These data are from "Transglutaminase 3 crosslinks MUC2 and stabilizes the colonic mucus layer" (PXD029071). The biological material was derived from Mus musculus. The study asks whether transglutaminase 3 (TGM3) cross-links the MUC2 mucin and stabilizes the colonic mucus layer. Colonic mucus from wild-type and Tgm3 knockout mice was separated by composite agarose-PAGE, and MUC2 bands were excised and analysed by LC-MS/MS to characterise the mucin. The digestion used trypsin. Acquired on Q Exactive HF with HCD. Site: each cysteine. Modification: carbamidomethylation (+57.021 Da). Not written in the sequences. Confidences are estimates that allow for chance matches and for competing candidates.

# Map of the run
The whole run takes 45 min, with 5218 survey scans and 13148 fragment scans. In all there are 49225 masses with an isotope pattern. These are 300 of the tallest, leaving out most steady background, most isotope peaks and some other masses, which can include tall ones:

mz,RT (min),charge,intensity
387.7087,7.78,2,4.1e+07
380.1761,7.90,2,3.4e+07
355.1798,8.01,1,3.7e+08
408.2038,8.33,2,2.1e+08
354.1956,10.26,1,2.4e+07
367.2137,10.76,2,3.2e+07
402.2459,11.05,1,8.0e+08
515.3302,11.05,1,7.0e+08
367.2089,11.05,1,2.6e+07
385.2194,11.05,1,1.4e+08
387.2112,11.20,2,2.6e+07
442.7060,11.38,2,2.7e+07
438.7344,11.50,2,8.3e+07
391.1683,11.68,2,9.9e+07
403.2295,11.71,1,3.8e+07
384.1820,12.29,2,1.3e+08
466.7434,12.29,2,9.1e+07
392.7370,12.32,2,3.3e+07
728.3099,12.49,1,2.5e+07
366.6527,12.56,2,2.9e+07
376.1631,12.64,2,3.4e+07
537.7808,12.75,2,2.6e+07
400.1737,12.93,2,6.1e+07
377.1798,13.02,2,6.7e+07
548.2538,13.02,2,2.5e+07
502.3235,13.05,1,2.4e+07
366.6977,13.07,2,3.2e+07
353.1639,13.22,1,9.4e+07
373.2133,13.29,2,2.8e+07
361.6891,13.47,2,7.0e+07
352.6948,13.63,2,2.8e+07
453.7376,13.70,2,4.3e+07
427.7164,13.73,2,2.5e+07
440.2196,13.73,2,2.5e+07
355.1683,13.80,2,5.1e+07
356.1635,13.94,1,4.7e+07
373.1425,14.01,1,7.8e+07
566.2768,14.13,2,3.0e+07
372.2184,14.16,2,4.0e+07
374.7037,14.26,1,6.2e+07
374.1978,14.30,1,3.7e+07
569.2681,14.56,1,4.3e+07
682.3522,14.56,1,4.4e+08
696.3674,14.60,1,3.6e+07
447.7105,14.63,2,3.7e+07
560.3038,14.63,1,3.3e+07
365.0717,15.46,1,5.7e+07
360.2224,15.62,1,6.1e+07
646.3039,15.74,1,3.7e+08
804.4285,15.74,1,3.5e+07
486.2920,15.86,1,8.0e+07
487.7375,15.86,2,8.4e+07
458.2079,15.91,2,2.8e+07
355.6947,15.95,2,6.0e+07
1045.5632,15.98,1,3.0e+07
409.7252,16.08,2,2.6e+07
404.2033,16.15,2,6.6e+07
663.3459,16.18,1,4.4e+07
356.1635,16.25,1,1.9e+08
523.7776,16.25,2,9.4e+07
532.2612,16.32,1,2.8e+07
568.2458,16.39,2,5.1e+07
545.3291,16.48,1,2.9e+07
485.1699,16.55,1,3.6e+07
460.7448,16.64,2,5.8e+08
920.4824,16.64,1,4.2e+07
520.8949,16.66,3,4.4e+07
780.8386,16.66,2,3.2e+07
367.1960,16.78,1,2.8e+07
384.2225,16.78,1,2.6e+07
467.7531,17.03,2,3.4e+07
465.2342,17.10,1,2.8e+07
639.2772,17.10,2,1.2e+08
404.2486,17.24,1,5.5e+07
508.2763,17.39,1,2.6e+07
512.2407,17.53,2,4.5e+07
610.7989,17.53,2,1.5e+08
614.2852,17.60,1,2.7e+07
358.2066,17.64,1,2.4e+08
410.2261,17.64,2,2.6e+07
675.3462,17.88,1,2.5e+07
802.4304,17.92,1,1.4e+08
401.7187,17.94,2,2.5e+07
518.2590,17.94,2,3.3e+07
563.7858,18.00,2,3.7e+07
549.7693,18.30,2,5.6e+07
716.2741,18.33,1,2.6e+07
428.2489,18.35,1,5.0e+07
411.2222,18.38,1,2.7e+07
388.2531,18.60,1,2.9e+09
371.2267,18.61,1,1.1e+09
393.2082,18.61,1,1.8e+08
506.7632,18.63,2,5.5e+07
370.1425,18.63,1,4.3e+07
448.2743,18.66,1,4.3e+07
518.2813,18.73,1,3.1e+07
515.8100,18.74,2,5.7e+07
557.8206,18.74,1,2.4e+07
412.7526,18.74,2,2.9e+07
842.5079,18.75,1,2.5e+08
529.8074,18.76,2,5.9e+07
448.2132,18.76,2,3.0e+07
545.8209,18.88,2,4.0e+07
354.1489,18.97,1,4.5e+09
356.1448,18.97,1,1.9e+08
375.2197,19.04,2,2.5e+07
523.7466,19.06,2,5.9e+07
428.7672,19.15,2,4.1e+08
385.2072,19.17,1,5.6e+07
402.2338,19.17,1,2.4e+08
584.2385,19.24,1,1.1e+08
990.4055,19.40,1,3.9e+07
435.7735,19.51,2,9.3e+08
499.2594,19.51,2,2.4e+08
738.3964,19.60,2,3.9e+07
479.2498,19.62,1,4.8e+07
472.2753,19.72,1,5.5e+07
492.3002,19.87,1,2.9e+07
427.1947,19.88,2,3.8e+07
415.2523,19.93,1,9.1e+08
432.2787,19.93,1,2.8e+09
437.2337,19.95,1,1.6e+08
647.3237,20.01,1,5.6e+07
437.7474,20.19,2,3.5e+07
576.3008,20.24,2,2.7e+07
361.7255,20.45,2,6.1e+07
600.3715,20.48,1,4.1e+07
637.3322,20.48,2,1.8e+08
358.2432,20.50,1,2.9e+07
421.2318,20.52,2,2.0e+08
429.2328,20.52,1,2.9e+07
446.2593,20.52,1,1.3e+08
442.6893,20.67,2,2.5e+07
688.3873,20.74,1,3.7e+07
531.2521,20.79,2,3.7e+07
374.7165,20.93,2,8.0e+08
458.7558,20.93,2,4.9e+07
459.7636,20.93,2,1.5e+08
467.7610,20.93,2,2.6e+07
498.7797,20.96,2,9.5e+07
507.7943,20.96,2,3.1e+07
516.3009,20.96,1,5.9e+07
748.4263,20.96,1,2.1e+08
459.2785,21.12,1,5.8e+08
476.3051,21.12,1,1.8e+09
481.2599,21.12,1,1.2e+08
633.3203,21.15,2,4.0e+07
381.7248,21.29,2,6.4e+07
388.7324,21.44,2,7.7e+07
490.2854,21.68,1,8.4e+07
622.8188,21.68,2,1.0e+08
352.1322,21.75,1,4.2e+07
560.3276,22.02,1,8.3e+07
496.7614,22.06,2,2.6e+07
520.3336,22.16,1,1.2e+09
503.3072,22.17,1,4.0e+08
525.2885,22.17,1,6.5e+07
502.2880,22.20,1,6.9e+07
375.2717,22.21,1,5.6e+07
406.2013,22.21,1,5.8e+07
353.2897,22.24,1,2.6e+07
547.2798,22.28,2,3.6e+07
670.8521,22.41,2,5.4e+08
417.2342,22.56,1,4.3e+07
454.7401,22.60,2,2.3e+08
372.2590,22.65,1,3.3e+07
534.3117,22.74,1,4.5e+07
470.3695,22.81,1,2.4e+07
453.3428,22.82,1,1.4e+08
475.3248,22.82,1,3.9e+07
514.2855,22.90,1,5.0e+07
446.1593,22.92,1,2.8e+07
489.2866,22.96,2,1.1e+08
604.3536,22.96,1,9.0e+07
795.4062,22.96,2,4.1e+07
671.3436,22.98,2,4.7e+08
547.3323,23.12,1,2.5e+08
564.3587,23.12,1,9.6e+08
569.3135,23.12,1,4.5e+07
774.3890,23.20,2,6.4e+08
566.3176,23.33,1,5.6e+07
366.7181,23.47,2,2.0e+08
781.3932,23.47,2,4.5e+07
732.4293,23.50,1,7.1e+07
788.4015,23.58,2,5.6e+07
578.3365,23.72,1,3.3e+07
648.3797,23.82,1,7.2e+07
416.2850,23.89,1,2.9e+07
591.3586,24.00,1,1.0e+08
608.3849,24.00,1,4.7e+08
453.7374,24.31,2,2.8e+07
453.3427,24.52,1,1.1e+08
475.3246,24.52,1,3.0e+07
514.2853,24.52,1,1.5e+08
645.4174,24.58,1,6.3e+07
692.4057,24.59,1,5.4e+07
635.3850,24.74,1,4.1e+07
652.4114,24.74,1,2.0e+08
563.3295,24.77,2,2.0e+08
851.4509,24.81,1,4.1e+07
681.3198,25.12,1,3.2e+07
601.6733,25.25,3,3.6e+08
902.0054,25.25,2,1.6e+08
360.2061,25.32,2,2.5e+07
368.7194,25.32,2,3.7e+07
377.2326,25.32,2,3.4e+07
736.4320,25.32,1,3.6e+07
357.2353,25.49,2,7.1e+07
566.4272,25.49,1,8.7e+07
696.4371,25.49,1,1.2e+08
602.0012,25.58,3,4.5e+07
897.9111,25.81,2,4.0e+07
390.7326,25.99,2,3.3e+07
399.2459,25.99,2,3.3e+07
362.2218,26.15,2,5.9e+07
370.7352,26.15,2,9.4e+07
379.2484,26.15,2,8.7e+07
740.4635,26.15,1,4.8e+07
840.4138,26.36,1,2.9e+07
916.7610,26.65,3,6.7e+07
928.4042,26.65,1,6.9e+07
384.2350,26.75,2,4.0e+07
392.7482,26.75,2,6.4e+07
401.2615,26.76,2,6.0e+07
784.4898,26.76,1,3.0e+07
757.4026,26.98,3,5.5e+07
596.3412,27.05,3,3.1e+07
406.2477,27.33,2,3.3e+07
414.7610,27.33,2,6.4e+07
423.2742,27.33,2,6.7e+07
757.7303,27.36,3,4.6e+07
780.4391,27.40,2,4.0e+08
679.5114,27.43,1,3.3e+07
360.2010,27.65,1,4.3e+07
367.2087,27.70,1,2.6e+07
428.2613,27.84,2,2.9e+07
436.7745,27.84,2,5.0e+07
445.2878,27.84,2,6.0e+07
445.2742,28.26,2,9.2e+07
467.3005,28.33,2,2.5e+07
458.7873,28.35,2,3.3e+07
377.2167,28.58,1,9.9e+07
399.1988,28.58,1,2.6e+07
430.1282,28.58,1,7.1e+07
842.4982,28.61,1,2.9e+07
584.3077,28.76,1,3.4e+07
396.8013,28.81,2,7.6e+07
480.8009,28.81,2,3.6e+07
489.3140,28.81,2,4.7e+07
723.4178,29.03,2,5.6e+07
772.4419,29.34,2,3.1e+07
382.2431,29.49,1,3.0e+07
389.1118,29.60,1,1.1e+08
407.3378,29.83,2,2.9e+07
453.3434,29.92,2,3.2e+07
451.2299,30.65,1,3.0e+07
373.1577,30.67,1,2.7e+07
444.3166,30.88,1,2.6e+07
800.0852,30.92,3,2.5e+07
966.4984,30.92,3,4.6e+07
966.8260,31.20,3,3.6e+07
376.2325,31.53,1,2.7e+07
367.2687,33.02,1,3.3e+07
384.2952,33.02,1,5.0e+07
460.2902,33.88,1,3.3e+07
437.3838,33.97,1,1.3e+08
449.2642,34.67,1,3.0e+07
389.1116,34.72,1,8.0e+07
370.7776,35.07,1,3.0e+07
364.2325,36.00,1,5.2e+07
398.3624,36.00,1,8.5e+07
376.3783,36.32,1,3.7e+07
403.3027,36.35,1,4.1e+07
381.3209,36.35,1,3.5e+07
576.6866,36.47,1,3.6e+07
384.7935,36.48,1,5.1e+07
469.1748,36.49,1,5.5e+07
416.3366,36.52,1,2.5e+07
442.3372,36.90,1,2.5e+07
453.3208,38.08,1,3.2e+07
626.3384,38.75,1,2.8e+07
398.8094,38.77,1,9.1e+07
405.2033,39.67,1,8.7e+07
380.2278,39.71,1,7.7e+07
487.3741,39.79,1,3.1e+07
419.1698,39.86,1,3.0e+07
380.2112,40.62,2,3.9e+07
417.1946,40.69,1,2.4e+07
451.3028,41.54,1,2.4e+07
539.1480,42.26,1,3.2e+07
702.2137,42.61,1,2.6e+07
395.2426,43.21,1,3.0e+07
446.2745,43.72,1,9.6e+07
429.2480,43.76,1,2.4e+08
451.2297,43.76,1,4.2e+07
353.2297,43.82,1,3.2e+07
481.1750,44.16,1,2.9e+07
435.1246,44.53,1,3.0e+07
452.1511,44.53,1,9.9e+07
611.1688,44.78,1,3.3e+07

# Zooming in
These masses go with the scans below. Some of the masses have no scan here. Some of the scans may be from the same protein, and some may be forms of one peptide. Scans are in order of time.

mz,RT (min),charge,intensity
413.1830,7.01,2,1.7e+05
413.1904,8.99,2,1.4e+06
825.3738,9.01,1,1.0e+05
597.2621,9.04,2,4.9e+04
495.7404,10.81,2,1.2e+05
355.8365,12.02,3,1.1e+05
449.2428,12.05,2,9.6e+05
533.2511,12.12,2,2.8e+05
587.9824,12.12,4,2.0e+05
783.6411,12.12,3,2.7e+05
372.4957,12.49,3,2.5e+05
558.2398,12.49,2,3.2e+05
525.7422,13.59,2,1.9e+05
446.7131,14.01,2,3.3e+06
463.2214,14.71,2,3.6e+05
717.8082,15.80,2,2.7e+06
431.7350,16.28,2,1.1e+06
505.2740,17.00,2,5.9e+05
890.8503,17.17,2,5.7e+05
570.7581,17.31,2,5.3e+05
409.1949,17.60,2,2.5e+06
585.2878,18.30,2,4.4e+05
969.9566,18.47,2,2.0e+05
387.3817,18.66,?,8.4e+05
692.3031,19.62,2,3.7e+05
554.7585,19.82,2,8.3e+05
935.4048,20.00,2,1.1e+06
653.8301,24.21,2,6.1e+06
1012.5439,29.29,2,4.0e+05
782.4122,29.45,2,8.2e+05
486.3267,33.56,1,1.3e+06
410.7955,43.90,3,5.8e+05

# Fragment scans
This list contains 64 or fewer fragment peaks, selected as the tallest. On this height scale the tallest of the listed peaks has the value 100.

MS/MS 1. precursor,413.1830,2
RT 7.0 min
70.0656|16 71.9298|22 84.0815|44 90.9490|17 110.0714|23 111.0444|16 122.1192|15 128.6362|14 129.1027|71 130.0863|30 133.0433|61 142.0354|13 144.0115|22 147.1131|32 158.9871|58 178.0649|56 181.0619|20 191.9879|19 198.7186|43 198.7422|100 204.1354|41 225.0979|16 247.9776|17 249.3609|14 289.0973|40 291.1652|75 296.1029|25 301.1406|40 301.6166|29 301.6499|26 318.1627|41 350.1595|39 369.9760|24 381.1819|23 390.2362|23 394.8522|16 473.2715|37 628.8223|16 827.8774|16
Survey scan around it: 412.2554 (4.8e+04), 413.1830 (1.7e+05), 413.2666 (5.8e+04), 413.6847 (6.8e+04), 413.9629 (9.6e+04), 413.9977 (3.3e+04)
Plausible peptides:
- CQM[Oxidation]VSGK (99%)
Protein: Mucin-2 (Fcgbp, E9Q9C6)
Peak identities: 291.1652 [y3], 129.1027 [y1-18], 133.0433 [a1], 84.0815 [immonium K-17], 204.1354 [y2], 289.0973 [b2], 473.2715 [y5-64], 147.1131 [y1], 130.0863 [y1-17], 390.2362 [y4]

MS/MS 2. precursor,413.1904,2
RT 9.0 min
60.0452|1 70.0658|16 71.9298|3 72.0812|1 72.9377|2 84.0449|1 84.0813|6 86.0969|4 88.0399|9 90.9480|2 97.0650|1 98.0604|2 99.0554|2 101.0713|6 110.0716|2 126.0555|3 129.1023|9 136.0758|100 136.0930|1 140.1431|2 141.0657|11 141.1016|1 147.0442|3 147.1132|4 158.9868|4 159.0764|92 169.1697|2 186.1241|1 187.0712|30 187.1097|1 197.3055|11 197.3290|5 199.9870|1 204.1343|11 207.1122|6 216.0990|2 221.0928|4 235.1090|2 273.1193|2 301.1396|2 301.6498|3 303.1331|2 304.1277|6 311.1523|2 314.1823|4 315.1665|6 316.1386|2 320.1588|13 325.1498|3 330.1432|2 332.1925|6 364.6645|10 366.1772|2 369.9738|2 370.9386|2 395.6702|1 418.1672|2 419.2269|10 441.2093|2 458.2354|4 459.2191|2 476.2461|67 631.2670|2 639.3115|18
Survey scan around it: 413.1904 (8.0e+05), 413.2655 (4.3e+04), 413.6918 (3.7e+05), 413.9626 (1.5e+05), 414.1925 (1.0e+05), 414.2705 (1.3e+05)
Plausible peptides:
- DAYGSQGK (99%)
Protein: Mucin-2 (Fcgbp, E9Q9C6)
Peak identities: 136.0758 [immonium Y], 159.0764 [a2], 476.2461 [y5], 187.0712 [b2], 639.3115 [y6], 320.1588 [y6(2+)], 204.1343 [y2], 419.2269 [y4], 129.1023 [y1-18], 88.0399 [a1], 332.1925 [y3], 315.1665 [y3-17], 207.1122 [AY-28 internal], 84.0813 [immonium K-17], 101.0713 [immonium Q], 314.1823 [y3-18], 458.2354 [y5-18], 147.1132 [y1], 221.0928 [YG internal], 330.1432 [GSQG internal], 235.1090 [AY internal], 216.0990 [SQ internal], 459.2191 [y5-17], 311.1523 [y6-18(2+)], 273.1193 [GSQ internal], 84.0449 [immonium Q-17], 186.1241 [y2-18], 187.1097 [y2-17], 60.0452 [immonium S]

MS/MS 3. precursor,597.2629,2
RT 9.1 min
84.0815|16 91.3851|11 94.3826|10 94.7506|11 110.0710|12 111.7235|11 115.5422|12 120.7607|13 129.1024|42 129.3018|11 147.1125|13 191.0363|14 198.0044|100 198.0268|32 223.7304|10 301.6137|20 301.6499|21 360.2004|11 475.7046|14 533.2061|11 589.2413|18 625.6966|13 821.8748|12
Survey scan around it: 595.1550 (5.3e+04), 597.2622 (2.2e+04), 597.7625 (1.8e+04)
Plausible peptides: unassigned

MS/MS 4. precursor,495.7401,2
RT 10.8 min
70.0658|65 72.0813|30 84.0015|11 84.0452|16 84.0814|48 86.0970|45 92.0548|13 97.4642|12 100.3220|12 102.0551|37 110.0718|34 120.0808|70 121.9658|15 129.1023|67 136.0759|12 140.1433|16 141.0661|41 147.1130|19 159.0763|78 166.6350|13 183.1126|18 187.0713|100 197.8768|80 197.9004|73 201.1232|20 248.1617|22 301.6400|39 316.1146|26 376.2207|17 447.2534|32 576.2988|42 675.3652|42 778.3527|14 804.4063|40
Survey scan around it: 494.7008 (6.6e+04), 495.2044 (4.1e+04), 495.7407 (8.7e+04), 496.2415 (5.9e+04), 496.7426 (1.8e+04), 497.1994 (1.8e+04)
Plausible peptides:
- GEEVEAGATK (99%)
Protein: Inositol 1,4,5-trisphosphate-gated calcium channel ITPR3 (Itpr3, P70227)
Peak identities: 187.0713 [b2], 159.0763 [a2], 129.1023 [y1-18], 84.0814 [immonium K-17], 576.2988 [y6], 675.3652 [y7], 804.4063 [y8], 102.0551 [immonium E], 447.2534 [y5], 72.0813 [immonium V], 316.1146 [b3], 248.1617 [y2], 147.1130 [y1], 376.2207 [y4], 84.0452 [immonium E-18]

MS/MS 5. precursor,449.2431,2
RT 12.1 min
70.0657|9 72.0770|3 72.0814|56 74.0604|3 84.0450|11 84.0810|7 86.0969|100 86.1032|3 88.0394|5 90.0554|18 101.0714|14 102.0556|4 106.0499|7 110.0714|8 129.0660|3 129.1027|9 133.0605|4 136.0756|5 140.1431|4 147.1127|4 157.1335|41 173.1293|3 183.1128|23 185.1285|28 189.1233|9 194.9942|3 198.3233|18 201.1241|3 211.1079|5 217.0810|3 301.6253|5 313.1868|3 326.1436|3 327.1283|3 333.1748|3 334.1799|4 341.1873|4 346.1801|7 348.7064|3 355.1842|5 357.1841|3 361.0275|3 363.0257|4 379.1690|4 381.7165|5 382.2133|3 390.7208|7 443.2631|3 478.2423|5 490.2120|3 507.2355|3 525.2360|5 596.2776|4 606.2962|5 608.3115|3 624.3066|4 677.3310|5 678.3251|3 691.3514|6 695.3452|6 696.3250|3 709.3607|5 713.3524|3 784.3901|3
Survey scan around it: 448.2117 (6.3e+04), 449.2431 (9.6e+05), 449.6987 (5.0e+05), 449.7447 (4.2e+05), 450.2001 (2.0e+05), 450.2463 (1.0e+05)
Plausible peptides:
- LAQGHTTVA (98%)
Protein: Plectin (Plec, Q9QXS1)
Peak identities: 86.0969 [immonium L/I], 72.0814 [immonium V], 157.1335 [a2], 185.1285 [b2], 183.1128 [TV-18 internal], 90.0554 [y1], 101.0714 [immonium Q], 84.0450 [immonium Q-17], 189.1233 [y2], 110.0714 [immonium H], 346.1801 [b7-18(2+)], 691.3514 [b7-18], 695.3452 [y7-18], 355.1842 [b7(2+)], 709.3607 [b7], 201.1241 [TV internal], 713.3524 [y7], 784.3901 [y8], 696.3250 [y7-17], 74.0604 [immonium T], 173.1293 [TV-28 internal], 608.3115 [b6], 313.1868 [b3], 357.1841 [y7(2+)]

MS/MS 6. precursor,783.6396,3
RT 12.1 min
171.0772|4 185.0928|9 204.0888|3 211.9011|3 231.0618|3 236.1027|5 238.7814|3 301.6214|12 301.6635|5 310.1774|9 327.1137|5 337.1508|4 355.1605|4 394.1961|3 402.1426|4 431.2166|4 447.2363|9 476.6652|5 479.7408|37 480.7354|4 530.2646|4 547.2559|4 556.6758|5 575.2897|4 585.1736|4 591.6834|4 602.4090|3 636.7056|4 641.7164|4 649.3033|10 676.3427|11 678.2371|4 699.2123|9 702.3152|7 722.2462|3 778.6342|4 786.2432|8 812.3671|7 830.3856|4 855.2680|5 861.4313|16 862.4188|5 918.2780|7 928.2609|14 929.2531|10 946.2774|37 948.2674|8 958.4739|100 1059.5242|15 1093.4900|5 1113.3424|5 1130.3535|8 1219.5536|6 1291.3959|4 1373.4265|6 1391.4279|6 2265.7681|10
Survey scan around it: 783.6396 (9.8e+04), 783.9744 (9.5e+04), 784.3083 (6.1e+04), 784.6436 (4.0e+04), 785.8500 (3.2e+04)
Plausible peptides:
- DDGCHNSCPSCTPGQTQHYK (99%)
Protein: Mucin-2 (Fcgbp, E9Q9C6)
Peak identities: 958.4739 [y8], 479.7408 [y8(2+)], 946.2774 [b8], 861.4313 [y7], 1059.5242 [y9], 928.2609 [b8-18], 676.3427 [y5], 649.3033 [PGQTQH internal], 929.2531 [b8-17], 447.2363 [y3], 699.2123 [b6], 185.0928 [PS internal], 310.1774 [y2], 786.2432 [b7], 1130.3535 [b10], 702.3152 [y12(2+)], 918.2780 [a8], 1219.5536 [y10], 1391.4279 [b12], 1373.4265 [b12-18], 556.6758 [b10-18(2+)], 1113.3424 [b10-17], 575.2897 [y4], 431.2166 [y7(2+)], 636.7056 [b11-18(2+)], 585.1736 [b5], 530.2646 [y9(2+)], 231.0618 [b2], 394.1961 [y6-17(2+)]

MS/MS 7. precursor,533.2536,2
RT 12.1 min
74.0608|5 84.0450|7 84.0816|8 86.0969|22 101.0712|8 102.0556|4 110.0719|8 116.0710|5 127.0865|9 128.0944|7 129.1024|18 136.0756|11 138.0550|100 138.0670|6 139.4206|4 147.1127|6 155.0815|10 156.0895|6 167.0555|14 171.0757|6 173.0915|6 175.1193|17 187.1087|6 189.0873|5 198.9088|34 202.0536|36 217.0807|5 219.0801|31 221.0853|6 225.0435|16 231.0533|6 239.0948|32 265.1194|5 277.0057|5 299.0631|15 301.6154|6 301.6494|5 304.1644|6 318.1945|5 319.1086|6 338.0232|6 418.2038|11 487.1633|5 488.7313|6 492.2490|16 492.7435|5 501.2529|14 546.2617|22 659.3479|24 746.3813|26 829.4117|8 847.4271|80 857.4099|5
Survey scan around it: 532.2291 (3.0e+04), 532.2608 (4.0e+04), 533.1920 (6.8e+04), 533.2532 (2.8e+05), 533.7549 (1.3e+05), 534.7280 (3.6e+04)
Plausible peptides:
- AM[Oxidation]TSLQNER (99%)
Protein: Golgb1 protein (Golgb1, B2RWW2)
Peak identities: 847.4271 [y7], 219.0801 [b2], 746.3813 [y6], 659.3479 [y5], 546.2617 [y4], 86.0969 [immonium L/I], 175.1193 [y1], 501.2529 [precursor-64(2+)], 418.2038 [y3], 155.0815 [b2-64], 829.4117 [y7-18], 101.0712 [immonium Q], 84.0450 [immonium E-18], 488.7313 [y8-18(2+)], 304.1644 [y2], 265.1194 [y4-17(2+)], 74.0608 [immonium T], 102.0556 [immonium E]

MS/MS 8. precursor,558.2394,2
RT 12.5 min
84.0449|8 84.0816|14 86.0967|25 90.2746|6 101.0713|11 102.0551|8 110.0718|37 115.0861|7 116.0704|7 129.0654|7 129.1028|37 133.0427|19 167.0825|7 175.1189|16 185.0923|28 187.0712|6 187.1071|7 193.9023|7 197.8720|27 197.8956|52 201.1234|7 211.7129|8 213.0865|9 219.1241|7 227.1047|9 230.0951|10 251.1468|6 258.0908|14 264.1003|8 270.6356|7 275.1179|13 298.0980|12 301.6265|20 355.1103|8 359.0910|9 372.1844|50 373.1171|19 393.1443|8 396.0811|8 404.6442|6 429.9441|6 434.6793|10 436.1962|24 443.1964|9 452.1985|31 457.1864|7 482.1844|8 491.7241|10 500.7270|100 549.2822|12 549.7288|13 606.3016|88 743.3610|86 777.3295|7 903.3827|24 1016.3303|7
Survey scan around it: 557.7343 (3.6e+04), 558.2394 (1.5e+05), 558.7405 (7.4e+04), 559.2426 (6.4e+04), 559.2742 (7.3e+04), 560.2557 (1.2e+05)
Plausible peptides:
- DPCHGITCR (99%)
Protein: Mucin-2 (Fcgbp, E9Q9C6)
Peak identities: 500.7270 [y8(2+)], 606.3016 [y5], 743.3610 [y6], 372.1844 [y6(2+)], 110.0718 [immonium H], 452.1985 [y7(2+)], 185.0923 [a2], 86.0967 [immonium L/I], 436.1962 [y3], 903.3827 [y7], 373.1171 [b3], 133.0427 [immonium C(cam)], 175.1189 [y1], 258.0908 [PC internal], 549.7288 [precursor-17(2+)], 298.0980 [CH internal], 549.2822 [y4], 230.0951 [PC-28 internal], 491.7241 [y8-18(2+)], 443.1964 [y7-18(2+)], 213.0865 [b2], 355.1103 [b3-18]

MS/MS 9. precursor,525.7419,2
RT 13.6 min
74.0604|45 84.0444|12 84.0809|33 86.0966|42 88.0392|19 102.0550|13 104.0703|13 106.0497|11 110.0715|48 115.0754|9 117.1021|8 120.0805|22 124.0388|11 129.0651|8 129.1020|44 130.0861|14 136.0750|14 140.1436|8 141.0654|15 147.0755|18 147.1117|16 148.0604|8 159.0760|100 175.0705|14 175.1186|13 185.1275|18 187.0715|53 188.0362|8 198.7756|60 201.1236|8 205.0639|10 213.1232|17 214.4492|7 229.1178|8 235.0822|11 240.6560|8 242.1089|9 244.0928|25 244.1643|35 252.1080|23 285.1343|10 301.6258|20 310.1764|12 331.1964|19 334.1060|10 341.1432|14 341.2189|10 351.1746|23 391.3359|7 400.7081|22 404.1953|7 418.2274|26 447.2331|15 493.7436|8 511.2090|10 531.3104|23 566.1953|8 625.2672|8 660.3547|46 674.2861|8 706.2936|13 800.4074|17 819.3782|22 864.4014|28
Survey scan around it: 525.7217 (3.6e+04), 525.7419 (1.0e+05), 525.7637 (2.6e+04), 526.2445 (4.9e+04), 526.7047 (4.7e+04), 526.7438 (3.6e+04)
Plausible peptides:
- DAGM[Oxidation]ELSSPK (99%)
Protein: Golgb1 protein (Golgb1, B2RWW2)
Peak identities: 159.0760 [a2], 187.0715 [b2], 660.3547 [y6], 129.1020 [y1-18], 86.0966 [immonium L/I], 244.1643 [y2], 84.0809 [immonium K-17], 864.4014 [y8], 418.2274 [y4], 244.0928 [b3], 531.3104 [y5], 88.0392 [a1], 331.1964 [y3], 800.4074 [y8-64], 147.1117 [y1], 130.0861 [y1-17], 102.0550 [immonium E], 84.0444 [immonium E-18], 334.1060 [GM[Oxidation]E internal], 493.7436 [precursor-64(2+)], 404.1953 [y7(2+)]

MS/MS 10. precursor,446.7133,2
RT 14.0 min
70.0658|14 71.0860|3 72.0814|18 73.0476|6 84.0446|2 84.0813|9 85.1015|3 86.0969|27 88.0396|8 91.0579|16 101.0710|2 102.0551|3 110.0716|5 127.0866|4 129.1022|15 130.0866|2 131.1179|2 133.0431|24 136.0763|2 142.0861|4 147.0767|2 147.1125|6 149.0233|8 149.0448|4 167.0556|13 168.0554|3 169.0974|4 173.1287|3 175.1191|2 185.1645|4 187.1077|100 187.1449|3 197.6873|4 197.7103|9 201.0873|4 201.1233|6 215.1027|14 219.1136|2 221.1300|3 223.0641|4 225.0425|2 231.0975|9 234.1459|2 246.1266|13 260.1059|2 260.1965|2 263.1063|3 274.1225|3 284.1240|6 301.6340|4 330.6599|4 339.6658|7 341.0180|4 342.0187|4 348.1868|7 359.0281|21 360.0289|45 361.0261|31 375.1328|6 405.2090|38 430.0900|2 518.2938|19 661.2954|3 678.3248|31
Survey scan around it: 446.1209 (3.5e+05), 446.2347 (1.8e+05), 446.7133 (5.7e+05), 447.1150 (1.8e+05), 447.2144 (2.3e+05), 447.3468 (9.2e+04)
Plausible peptides:
- DVCLGGGSK (99%)
Protein: Mucin-2 (Fcgbp, E9Q9C6)
Peak identities: 187.1077 [a2], 405.2090 [y5], 678.3248 [y7], 86.0969 [immonium L/I], 133.0431 [immonium C(cam)], 518.2938 [y6], 72.0814 [immonium V], 129.1022 [y1-18], 215.1027 [b2], 246.1266 [CL-28 internal], 84.0813 [immonium K-17], 88.0396 [a1], 339.6658 [y7(2+)], 348.1868 [y4], 147.1125 [y1], 375.1328 [b3], 330.6599 [y7-18(2+)], 661.2954 [y7-17], 274.1225 [CL internal], 130.0866 [y1-17], 234.1459 [y2], 260.1059 [VC internal]

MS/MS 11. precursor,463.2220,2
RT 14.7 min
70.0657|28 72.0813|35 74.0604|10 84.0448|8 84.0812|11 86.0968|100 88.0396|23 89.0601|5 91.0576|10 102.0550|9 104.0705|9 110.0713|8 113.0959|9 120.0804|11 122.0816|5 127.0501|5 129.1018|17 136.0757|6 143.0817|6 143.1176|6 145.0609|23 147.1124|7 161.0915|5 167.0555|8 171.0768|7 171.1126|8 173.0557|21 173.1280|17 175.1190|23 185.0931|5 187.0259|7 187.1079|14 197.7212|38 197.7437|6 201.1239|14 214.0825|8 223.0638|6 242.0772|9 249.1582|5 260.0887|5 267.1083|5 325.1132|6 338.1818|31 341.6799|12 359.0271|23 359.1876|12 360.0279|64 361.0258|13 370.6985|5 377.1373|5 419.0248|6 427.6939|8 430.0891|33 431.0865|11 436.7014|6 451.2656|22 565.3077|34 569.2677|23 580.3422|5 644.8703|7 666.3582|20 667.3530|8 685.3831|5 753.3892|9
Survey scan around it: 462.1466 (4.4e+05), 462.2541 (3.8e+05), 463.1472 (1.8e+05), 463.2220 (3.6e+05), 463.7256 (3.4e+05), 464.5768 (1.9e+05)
Plausible peptides:
- DGSTNLYR (99%)
Protein: Regenerating islet-derived protein 4 (Reg4, Q9D8G5)
Peak identities: 86.0968 [immonium L/I], 565.3077 [y4], 338.1818 [y2], 88.0396 [a1], 145.0609 [a2], 175.1190 [y1], 451.2656 [y3], 173.0557 [b2], 666.3582 [y5], 74.0604 [immonium T], 242.0772 [b3-18], 753.3892 [y6], 136.0757 [immonium Y], 260.0887 [b3]

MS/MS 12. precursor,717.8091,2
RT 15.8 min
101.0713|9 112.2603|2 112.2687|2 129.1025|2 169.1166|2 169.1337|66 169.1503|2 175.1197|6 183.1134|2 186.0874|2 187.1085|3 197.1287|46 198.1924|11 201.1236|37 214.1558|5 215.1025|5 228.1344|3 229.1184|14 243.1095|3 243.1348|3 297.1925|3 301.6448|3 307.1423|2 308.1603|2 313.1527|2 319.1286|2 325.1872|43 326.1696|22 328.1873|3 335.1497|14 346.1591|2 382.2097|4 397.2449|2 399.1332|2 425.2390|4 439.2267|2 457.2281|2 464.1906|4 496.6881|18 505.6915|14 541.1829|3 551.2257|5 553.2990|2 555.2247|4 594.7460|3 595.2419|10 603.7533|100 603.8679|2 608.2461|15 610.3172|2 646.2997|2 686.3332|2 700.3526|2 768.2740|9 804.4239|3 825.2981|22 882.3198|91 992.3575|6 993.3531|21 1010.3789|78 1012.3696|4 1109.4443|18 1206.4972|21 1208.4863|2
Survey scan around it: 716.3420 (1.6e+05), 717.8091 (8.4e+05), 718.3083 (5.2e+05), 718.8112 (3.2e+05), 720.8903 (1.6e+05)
Plausible peptides:
- DLPVQGGCGSECR (99%)
Protein: Mucin-2 (Fcgbp, E9Q9C6)
Peak identities: 603.7533 [y11(2+)], 882.3198 [y8], 1010.3789 [y9], 169.1337 [PV-28 internal], 197.1287 [PV internal], 325.1872 [PVQ internal], 201.1236 [a2], 825.2981 [y7], 326.1696 [b3], 1206.4972 [y11], 993.3531 [y9-17], 496.6881 [y9-18(2+)], 1109.4443 [y10], 608.2461 [y5], 335.1497 [y2], 229.1184 [b2], 505.6915 [y9(2+)], 595.2419 [y11-17(2+)], 768.2740 [y6], 101.0713 [immonium Q], 992.3575 [y9-18], 175.1197 [y1], 551.2257 [y4], 425.2390 [b4], 555.2247 [y10(2+)], 464.1906 [y3], 382.2097 [PVQG internal], 594.7460 [y11-18(2+)], 243.1095 [QGG internal], 228.1344 [VQ internal], 397.2449 [a4], 308.1603 [b3-18], 186.0874 [QG internal], 610.3172 [b6], 439.2267 [PVQGG internal], 553.2990 [b5]

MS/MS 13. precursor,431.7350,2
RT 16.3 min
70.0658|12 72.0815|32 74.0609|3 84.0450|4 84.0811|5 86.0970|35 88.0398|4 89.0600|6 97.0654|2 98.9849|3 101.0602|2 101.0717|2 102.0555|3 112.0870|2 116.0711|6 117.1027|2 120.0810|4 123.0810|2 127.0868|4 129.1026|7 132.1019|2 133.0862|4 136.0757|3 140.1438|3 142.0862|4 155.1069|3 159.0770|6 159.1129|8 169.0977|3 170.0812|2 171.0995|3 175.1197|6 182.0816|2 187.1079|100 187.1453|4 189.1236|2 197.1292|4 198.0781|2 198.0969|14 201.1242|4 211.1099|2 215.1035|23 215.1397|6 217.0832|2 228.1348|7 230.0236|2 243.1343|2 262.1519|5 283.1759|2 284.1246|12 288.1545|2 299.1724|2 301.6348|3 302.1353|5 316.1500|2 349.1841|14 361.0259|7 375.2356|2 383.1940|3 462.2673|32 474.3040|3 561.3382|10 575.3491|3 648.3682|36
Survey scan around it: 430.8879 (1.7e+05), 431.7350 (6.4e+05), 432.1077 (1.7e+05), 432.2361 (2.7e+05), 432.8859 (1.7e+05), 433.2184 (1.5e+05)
Plausible peptides:
- DVSVISSR (99%)
Protein: Small ribosomal subunit protein uS2 (Rpsa, P14206)
Peak identities: 187.1079 [a2], 648.3682 [y6], 86.0970 [immonium L/I], 72.0815 [immonium V], 462.2673 [y4], 215.1035 [b2], 349.1841 [y3], 284.1246 [b3-18], 561.3382 [y5], 175.1197 [y1], 262.1519 [y2], 302.1353 [b3], 88.0398 [a1], 201.1242 [IS internal], 383.1940 [b4-18], 288.1545 [ISS internal], 112.0870 [immonium R-17]

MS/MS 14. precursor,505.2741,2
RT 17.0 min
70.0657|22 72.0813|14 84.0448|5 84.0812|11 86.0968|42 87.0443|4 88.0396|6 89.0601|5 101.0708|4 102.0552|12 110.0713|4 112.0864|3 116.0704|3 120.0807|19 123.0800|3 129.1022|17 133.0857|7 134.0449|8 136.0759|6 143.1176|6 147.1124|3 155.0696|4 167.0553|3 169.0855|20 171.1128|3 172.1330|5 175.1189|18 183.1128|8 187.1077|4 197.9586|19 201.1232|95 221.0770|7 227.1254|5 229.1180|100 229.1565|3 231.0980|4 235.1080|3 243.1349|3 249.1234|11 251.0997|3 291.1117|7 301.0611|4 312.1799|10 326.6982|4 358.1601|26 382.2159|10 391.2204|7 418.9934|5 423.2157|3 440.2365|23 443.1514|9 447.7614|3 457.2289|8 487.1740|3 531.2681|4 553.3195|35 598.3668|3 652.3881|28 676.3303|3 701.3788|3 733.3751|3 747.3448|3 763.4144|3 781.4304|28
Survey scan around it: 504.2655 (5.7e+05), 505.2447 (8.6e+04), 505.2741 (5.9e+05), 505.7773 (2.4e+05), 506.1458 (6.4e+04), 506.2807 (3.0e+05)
Plausible peptides:
- DLEVIQHR (99%)
Protein: Spectrin beta chain, non-erythrocytic 1 (Sptbn1, Q62261)
Peak identities: 229.1180 [b2], 201.1232 [a2], 86.0968 [immonium L/I], 553.3195 [y4], 781.4304 [y6], 652.3881 [y5], 358.1601 [b3], 440.2365 [y3], 175.1189 [y1], 72.0813 [immonium V], 102.0552 [immonium E], 382.2159 [y6-18(2+)], 312.1799 [y2], 457.2289 [b4], 391.2204 [y6(2+)], 88.0396 [a1], 84.0448 [immonium E-18], 101.0708 [immonium Q], 110.0713 [immonium H], 326.6982 [y5(2+)], 243.1349 [LE internal], 112.0864 [immonium R-17], 763.4144 [y6-18], 447.7614 [y7(2+)]

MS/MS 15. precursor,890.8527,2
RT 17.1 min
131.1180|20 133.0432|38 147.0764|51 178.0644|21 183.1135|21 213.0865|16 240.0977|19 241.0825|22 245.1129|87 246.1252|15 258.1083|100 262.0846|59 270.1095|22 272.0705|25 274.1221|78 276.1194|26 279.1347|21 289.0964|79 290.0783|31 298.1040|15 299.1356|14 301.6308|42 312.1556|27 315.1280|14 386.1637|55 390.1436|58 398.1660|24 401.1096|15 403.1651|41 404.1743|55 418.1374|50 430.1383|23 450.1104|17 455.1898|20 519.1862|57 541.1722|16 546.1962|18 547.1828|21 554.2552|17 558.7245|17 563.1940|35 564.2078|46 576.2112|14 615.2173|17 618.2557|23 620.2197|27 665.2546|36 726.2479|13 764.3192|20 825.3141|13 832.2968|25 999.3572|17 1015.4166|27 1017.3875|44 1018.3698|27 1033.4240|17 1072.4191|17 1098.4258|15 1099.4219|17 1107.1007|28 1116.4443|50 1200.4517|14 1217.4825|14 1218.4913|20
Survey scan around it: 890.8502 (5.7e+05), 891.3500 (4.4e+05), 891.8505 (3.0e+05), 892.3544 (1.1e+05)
Plausible peptides:
- LCECGPDGQVTCQEGA (99%)
Protein: Mucin-2 (Fcgbp, E9Q9C6)
Peak identities: 258.1083 [y3-18], 289.0964 [CQ internal], 274.1221 [b2], 262.0846 [TC internal], 390.1436 [TCQ internal], 519.1862 [TCQE internal], 386.1637 [y4-18], 404.1743 [y4], 147.0764 [y2], 418.1374 [CQE internal], 1116.4443 [b10], 564.2078 [y5], 1017.3875 [b9], 403.1651 [b3], 133.0432 [immonium C(cam)], 665.2546 [y6], 563.1940 [b4], 290.0783 [CE internal], 620.2197 [b5], 276.1194 [y3], 272.0705 [CE-18 internal], 832.2968 [b7], 398.1660 [PDGQ internal], 430.1383 [CGPD internal], 270.1095 [GPD internal], 547.1828 [y5-17], 1218.4913 [y12], 764.3192 [y7], 546.1962 [y5-18], 999.3572 [b9-18], 450.1104 [CEC internal], 1099.4219 [b10-17], 213.0865 [PD internal], 1098.4258 [b10-18], 246.1252 [a2], 1217.4825 [b11], 315.1280 [QEG internal]

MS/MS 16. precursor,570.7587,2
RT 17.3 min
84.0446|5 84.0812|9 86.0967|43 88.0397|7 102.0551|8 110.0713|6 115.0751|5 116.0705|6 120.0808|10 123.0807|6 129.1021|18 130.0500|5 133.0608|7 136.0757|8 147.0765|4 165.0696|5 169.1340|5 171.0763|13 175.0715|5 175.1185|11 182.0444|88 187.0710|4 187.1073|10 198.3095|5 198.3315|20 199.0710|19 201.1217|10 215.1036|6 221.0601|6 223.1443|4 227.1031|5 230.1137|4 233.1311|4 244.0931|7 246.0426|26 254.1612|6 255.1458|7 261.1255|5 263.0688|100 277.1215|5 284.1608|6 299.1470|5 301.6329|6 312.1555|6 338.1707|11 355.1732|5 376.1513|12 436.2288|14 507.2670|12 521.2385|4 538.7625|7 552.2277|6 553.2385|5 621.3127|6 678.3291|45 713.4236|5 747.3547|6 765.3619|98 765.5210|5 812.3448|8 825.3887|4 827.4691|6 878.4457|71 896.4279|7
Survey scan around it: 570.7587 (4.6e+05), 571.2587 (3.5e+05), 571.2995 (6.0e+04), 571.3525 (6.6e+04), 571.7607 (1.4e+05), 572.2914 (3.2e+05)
Plausible peptides:
- DM[Oxidation]LSGNAGGFR (99%)
Protein: Plectin (Plec, Q9QXS1)
Peak identities: 263.0688 [b2], 765.3619 [y8], 878.4457 [y9], 678.3291 [y7], 86.0967 [immonium L/I], 199.0710 [b2-64], 436.2288 [y4], 507.2670 [y5], 376.1513 [b3], 175.1185 [y1], 201.1217 [LS internal], 120.0808 [immonium F], 88.0397 [a1], 747.3547 [y8-18], 621.3127 [y6], 312.1555 [b3-64], 261.1255 [M[Oxidation]L internal], 233.1311 [M[Oxidation]L-28 internal]

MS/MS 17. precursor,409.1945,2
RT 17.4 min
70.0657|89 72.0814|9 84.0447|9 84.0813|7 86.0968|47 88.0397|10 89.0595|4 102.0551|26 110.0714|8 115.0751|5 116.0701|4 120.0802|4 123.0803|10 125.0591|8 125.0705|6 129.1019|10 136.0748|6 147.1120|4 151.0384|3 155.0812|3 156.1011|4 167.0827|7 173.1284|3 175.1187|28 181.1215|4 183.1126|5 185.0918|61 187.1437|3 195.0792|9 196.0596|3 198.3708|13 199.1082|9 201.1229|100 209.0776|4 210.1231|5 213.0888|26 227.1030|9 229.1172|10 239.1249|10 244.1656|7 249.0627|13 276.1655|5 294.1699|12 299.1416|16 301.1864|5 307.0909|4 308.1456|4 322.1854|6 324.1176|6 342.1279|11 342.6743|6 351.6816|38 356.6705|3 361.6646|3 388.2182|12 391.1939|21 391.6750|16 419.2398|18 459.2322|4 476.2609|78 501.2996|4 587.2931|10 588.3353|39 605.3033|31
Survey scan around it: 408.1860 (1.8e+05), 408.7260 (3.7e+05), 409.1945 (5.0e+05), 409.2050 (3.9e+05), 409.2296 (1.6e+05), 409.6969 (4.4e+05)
Plausible peptides:
- DPEGPFR (99%)
Protein: Mucin-2 (Fcgbp, E9Q9C6)
Peak identities: 70.0657 [immonium P], 476.2609 [y4], 185.0918 [a2], 351.6816 [y6(2+)], 605.3033 [y5], 175.1187 [y1], 213.0888 [b2], 102.0551 [immonium E], 419.2398 [y3], 342.1279 [b3], 88.0397 [a1], 587.2931 [y5-18], 227.1030 [PE internal], 84.0447 [immonium E-18], 199.1082 [PE-28 internal], 324.1176 [b3-18], 342.6743 [y6-18(2+)], 322.1854 [y2], 459.2322 [y4-17], 120.0802 [immonium F], 155.0812 [GP internal]

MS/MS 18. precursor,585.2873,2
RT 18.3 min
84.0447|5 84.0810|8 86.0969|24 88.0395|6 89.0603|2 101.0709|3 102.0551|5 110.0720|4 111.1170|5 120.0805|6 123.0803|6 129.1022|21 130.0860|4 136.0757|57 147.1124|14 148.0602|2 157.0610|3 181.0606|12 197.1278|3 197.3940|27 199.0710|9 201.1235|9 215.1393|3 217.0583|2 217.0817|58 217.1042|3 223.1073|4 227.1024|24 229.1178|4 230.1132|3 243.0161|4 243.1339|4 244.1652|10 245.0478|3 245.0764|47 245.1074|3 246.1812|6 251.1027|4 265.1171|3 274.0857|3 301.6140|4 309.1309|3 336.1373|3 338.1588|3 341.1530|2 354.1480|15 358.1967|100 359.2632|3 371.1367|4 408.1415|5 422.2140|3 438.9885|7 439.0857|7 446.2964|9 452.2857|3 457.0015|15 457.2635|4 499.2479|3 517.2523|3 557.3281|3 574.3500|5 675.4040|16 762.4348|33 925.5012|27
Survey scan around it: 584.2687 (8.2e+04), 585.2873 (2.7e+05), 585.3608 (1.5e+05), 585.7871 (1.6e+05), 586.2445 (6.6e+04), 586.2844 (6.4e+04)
Plausible peptides:
- DEYSTQSLVK (99%)
Protein: Spectrin beta chain, non-erythrocytic 1 (Sptbn1, Q62261)
Peak identities: 217.0817 [a2], 136.0757 [immonium Y], 245.0764 [b2], 762.4348 [y7], 925.5012 [y8], 86.0969 [immonium L/I], 129.1022 [y1-18], 675.4040 [y6], 147.1124 [y1], 201.1235 [SL internal], 446.2964 [y4], 84.0810 [immonium K-17], 246.1812 [y2], 88.0395 [a1], 102.0551 [immonium E], 574.3500 [y5], 84.0447 [immonium E-18], 408.1415 [b3], 130.0860 [y1-17], 251.1027 [YS internal], 223.1073 [YS-28 internal], 359.2632 [y3], 101.0709 [immonium Q], 230.1132 [TQ internal], 557.3281 [y5-17]

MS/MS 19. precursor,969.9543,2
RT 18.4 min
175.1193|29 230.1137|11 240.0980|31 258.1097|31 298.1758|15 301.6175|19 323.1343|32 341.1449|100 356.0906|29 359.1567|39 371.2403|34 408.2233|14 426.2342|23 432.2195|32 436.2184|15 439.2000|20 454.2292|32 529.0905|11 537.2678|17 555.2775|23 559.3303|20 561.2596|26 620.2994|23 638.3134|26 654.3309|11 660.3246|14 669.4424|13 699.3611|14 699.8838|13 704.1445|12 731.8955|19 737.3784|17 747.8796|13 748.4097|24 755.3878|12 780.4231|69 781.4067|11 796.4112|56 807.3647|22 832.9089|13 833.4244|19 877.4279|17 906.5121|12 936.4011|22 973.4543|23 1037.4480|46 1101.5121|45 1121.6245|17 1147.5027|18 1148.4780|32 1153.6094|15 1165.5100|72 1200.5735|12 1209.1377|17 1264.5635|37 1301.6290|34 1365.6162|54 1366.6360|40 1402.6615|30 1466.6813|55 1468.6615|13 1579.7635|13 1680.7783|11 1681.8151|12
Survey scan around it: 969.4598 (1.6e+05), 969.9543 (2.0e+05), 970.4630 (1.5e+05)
Plausible peptides:
- EQTLTTVQTEM[Oxidation]VEQER at M+1 (90%)
Protein: Golgb1 protein (Golgb1, B2RWW2)
Peak identities: 341.1449 [b3-18], 1165.5100 [y9], 1466.6813 [y12], 1365.6162 [y11], 1037.4480 [y8], 1101.5121 [y9-64], 359.1567 [b3], 1264.5635 [y10], 1301.6290 [y11-64], 432.2195 [y3], 454.2292 [b4-18], 1148.4780 [y9-17], 240.0980 [b2-18], 258.1097 [b2], 175.1193 [y1], 561.2596 [y4], 973.4543 [y8-64], 555.2775 [b5-18], 807.3647 [y6], 936.4011 [y7], 1147.5027 [y9-18], 660.3246 [y5], 1579.7635 [y13], 755.3878 [b7-18], 1200.5735 [y10-64], 1680.7783 [y14], 230.1137 [a2]

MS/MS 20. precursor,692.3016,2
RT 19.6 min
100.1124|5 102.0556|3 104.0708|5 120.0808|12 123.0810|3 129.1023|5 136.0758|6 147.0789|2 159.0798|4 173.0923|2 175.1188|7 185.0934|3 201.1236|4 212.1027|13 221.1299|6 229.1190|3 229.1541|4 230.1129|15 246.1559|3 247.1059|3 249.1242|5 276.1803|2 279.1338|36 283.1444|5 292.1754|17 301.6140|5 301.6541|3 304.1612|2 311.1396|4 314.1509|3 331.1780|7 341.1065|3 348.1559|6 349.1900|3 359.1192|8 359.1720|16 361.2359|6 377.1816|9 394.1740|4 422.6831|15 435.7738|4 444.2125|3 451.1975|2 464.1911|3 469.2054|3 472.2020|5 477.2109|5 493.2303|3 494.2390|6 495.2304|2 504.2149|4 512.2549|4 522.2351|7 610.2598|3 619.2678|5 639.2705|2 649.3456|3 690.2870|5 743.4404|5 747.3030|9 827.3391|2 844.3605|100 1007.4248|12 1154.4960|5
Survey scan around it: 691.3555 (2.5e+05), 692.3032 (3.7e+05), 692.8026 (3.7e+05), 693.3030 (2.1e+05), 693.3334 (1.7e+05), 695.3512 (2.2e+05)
Plausible peptides:
- GATFYPGPECER (99%)
Protein: Mucin-2 (Fcgbp, E9Q9C6)
Peak identities: 844.3605 [y7], 359.1720 [b4-18], 422.6831 [y7(2+)], 230.1129 [b3], 212.1027 [b3-18], 1007.4248 [y8], 120.0808 [immonium F], 747.3030 [y6], 377.1816 [b4], 175.1188 [y1], 522.2351 [b5-18], 136.0758 [immonium Y], 221.1299 [TF-28 internal], 249.1242 [TF internal], 619.2678 [y10-18(2+)], 283.1444 [FY-28 internal], 1154.4960 [y9], 690.2870 [y5], 311.1396 [FY internal], 504.2149 [y8(2+)], 102.0556 [immonium E], 464.1911 [y3], 827.3391 [y7-17], 304.1612 [y2], 173.0923 [AT internal]

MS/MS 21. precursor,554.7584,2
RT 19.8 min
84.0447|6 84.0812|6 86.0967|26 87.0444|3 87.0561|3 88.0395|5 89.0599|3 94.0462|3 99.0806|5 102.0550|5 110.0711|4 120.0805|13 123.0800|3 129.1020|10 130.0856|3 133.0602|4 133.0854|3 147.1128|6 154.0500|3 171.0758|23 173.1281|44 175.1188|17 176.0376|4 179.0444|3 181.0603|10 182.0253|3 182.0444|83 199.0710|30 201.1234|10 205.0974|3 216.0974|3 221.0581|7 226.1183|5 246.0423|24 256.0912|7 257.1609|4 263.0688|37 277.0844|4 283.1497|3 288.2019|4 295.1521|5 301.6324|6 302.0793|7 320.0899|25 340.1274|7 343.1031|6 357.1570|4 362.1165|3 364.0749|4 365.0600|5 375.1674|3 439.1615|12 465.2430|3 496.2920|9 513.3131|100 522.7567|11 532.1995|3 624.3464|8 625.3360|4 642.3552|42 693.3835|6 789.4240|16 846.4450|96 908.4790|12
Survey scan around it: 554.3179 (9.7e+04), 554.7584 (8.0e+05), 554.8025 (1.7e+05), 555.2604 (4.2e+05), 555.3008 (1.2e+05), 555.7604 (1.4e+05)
Plausible peptides:
- DM[Oxidation]GFEPQIR (99%)
Protein: Putative ATP-dependent RNA helicase Pl10 (D1Pas1, P16381) (or a close relative)
Peak identities: 513.3131 [y4], 846.4450 [y7], 642.3552 [y5], 263.0688 [b2], 199.0710 [b2-64], 86.0967 [immonium L/I], 320.0899 [b3], 175.1188 [y1], 789.4240 [y6], 120.0805 [immonium F], 522.7567 [precursor-64(2+)], 496.2920 [y4-17], 624.3464 [y5-18], 256.0912 [b3-64], 302.0793 [b3-18], 84.0447 [immonium E-18], 102.0550 [immonium E], 88.0395 [a1], 226.1183 [PQ internal], 288.2019 [y2], 257.1609 [y4(2+)], 532.1995 [b5-64], 205.0974 [GF internal]

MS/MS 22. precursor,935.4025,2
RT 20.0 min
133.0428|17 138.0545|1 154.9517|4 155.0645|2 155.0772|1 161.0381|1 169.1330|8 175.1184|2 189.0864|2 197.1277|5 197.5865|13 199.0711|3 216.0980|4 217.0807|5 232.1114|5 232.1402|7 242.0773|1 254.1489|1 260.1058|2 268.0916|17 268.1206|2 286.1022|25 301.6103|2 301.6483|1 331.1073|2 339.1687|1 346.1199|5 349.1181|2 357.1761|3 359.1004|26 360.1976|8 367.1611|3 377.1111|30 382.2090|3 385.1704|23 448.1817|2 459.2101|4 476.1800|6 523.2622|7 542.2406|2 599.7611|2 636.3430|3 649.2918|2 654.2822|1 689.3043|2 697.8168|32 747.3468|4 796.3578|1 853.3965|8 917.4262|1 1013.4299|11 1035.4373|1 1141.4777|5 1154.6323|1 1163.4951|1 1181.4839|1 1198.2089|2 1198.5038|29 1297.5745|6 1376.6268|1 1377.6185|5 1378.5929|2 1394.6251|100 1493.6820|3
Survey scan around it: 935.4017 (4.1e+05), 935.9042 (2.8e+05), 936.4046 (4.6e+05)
Plausible peptides:
- DTCVPVGQCGCLYQGR (99%)
Protein: Mucin-2 (Fcgbp, E9Q9C6)
Peak identities: 1394.6251 [y12], 697.8168 [y12(2+)], 377.1111 [b3], 1198.5038 [y10], 359.1004 [b3-18], 133.0428 [immonium C(cam)], 1013.4299 [y8], 169.1330 [VP-28 internal], 853.3965 [y7], 360.1976 [y3], 232.1402 [y2], 523.2622 [y4], 476.1800 [b4], 1297.5745 [y11], 232.1114 [CV-28 internal], 197.1277 [VP internal], 1141.4777 [y9], 217.0807 [b2], 346.1199 [GQC internal], 747.3468 [y13(2+)], 382.2090 [PVGQ internal], 636.3430 [y5], 199.0711 [b2-18], 1493.6820 [y13], 260.1058 [CV internal], 189.0864 [a2], 689.3043 [y12-17(2+)], 448.1817 [a4], 649.2918 [y11(2+)], 542.2406 [PVGQC internal], 349.1181 [a3], 175.1184 [y1], 599.7611 [y10(2+)], 654.2822 [b6-18], 1181.4839 [y10-17], 254.1489 [PVG internal]

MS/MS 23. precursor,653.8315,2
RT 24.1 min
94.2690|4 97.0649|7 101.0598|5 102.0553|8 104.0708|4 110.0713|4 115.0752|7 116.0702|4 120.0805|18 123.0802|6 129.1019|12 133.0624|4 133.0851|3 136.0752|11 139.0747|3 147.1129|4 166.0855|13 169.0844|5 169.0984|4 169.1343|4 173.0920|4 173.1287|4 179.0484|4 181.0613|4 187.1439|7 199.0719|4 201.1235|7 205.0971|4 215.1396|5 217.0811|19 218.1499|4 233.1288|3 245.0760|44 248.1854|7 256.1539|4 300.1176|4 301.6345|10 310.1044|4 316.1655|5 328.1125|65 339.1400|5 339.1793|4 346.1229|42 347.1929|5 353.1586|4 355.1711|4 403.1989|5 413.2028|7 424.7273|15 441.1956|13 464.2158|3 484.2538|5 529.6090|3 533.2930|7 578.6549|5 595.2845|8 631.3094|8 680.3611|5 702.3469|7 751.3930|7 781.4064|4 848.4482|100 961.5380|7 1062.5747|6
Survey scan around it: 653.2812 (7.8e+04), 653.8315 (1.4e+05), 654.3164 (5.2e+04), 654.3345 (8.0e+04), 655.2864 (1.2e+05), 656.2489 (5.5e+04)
Plausible peptides:
- DETLPAFSVEAK (99%)
Protein: Mucin-2 (Fcgbp, E9Q9C6)
Peak identities: 848.4482 [y8], 328.1125 [b3-18], 245.0760 [b2], 346.1229 [b3], 217.0811 [a2], 120.0805 [immonium F], 424.7273 [y8(2+)], 441.1956 [b4-18], 129.1019 [y1-18], 102.0553 [immonium E], 631.3094 [PAFSVE internal], 961.5380 [y9], 533.2930 [y5], 751.3930 [y7], 187.1439 [TL-28 internal], 201.1235 [y2-17], 1062.5747 [y10], 316.1655 [PAF internal], 403.1989 [PAFS internal], 347.1929 [y3], 215.1396 [TL internal], 680.3611 [y6], 147.1129 [y1], 218.1499 [y2], 169.0984 [PA internal]

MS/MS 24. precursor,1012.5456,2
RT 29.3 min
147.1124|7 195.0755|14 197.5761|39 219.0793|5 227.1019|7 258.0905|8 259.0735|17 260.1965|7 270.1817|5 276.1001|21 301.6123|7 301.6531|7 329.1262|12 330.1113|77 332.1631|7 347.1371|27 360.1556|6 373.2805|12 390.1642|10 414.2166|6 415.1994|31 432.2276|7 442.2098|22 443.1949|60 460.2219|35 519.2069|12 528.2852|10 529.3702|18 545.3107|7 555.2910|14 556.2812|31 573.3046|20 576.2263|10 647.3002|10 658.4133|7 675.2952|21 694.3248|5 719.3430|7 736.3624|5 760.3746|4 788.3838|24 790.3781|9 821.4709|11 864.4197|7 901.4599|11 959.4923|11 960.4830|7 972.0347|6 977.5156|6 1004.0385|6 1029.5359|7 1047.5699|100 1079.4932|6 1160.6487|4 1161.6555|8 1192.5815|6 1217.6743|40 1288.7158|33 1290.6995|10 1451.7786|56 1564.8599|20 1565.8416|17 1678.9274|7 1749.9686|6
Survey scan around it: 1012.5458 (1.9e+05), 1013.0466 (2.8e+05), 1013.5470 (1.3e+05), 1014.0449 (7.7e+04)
Plausible peptides:
- QM[Oxidation]ALIYAGIPEYEGVIIK (99%)
Protein: Mucin 17, cell surface associated (Muc17, E9PWP7)
Peak identities: 1047.5699 [y9], 330.1113 [b3-17], 443.1949 [b4-17], 1451.7786 [y13], 1217.6743 [y11], 460.2219 [b4], 1288.7158 [y12], 556.2812 [b5-17], 347.1371 [b3], 442.2098 [b4-18], 675.2952 [PEYEGV internal], 276.1001 [b2], 1564.8599 [y14], 573.3046 [b5], 529.3702 [y5], 259.0735 [b2-17], 555.2910 [b5-18], 329.1262 [b3-18], 519.2069 [PEYE internal], 373.2805 [y3], 959.4923 [b9-18], 821.4709 [y7], 576.2263 [PEYEG internal], 390.1642 [PEY internal], 790.3781 [b7-17], 258.0905 [b2-18], 545.3107 [a5], 719.3430 [b6-17], 332.1631 [M[Oxidation]AL internal], 864.4197 [b8], 960.4830 [b9-17], 432.2276 [a4], 658.4133 [y6], 227.1019 [PE internal], 260.1965 [y2], 147.1124 [y1], 977.5156 [b9], 219.0793 [M[Oxidation]A internal], 736.3624 [b6], 270.1817 [GVI internal], 1160.6487 [y10]

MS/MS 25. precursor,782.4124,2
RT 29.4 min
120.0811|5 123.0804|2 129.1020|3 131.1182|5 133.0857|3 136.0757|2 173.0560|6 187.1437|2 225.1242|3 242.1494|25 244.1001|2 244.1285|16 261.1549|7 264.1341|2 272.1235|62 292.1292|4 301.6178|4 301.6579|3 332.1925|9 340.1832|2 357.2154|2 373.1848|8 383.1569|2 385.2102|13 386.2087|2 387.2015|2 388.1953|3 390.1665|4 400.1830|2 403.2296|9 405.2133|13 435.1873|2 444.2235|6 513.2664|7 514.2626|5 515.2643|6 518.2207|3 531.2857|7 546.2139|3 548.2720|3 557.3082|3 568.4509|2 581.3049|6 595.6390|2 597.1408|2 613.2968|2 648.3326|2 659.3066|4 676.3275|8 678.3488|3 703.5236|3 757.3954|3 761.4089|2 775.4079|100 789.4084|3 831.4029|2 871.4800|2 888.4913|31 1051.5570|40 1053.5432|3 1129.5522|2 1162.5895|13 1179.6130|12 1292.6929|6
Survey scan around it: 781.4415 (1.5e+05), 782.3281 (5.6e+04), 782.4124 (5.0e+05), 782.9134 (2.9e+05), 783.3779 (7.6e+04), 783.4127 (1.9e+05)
Plausible peptides:
- DGVLQYLPFQAAGGK (99%)
Protein: Mucin-2 (Fcgbp, E9Q9C6)
Peak identities: 775.4079 [y8], 272.1235 [b3], 1051.5570 [y10], 888.4913 [y9], 242.1494 [LQ internal], 244.1285 [a3], 405.2133 [LQY internal], 385.2102 [b4], 1162.5895 [y11-17], 1179.6130 [y11], 332.1925 [y4], 403.2296 [y5], 373.1848 [PFQ internal], 676.3275 [b6], 261.1549 [y3], 513.2664 [b5], 531.2857 [y6], 444.2235 [PFQA internal], 173.0560 [b2], 1292.6929 [y12], 514.2626 [y6-17], 120.0811 [immonium F], 292.1292 [QY internal], 659.3066 [b6-17], 678.3488 [y7], 789.4084 [b7], 129.1020 [y1-18], 648.3326 [a6], 357.2154 [a4], 136.0757 [immonium Y], 264.1341 [QY-28 internal]

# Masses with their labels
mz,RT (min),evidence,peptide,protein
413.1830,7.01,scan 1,CQM[Oxidation]VSGK,Fcgbp
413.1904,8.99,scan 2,DAYGSQGK,Fcgbp
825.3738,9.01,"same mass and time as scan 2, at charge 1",DAYGSQGK,Fcgbp
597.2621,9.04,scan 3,not assigned,-
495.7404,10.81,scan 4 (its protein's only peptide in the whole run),GEEVEAGATK,Itpr3 (rests on one peptide)
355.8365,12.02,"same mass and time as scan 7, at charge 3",AM[Oxidation]TSLQNER,Golgb1
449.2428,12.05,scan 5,LAQGHTTVA,Plec
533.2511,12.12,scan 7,AM[Oxidation]TSLQNER,Golgb1
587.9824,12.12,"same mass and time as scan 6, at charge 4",DDGCHNSCPSCTPGQTQHYK,Fcgbp
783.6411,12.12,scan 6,DDGCHNSCPSCTPGQTQHYK,Fcgbp
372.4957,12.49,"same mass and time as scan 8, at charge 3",DPCHGITCR,Fcgbp
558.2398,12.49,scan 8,DPCHGITCR,Fcgbp
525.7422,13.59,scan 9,DAGM[Oxidation]ELSSPK,Golgb1
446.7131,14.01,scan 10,DVCLGGGSK,Fcgbp
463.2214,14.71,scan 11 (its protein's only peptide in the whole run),DGSTNLYR,Reg4 (rests on one peptide)
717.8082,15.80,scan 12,DLPVQGGCGSECR,Fcgbp
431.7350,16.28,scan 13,DVSVISSR,Rpsa
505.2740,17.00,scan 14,DLEVIQHR,Sptbn1
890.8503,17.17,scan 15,LCECGPDGQVTCQEGA,Fcgbp
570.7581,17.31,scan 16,DM[Oxidation]LSGNAGGFR,Plec
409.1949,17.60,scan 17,DPEGPFR,Fcgbp
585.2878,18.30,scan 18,DEYSTQSLVK,Sptbn1
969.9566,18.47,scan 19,EQTLTTVQTEM[Oxidation]VEQER at M+1,Golgb1
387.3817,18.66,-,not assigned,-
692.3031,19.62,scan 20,GATFYPGPECER,Fcgbp
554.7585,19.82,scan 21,DM[Oxidation]GFEPQIR,D1Pas1 (or a close relative)
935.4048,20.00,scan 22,DTCVPVGQCGCLYQGR,Fcgbp
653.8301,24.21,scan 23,DETLPAFSVEAK,Fcgbp
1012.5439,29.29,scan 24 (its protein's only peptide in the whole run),QM[Oxidation]ALIYAGIPEYEGVIIK,Muc17 (rests on one peptide)
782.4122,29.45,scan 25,DGVLQYLPFQAAGGK,Fcgbp
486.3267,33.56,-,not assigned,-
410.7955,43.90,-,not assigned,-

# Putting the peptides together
- Scans 1, 2, 6, 8, 10, 12, 15, 17, 20, 22, 23 and 25: 12 peptides of Mucin-2 (Fcgbp, E9Q9C6). These scans cover residues 39-45, 89-100, 234-253, 529-543, 654-660, 739-751, 1223-1231, 1488-1496, 1962-1977, 1982-2009 and 2560-2567 of its 2583 residues.
- Scans 5 and 16: 2 peptides of Plectin (Plec, Q9QXS1). These scans cover residues 2816-2824 and 4378-4388 of its 4691 residues.
- Scans 7, 9 and 19: 3 peptides of Golgb1 protein (Golgb1, B2RWW2). These scans cover residues 657-666, 1408-1423 and 2816-2824 of its 3238 residues.
- Scans 14 and 18: 2 peptides of Spectrin beta chain, non-erythrocytic 1 (Sptbn1, Q62261). These scans cover residues 775-784 and 883-890 of its 2363 residues.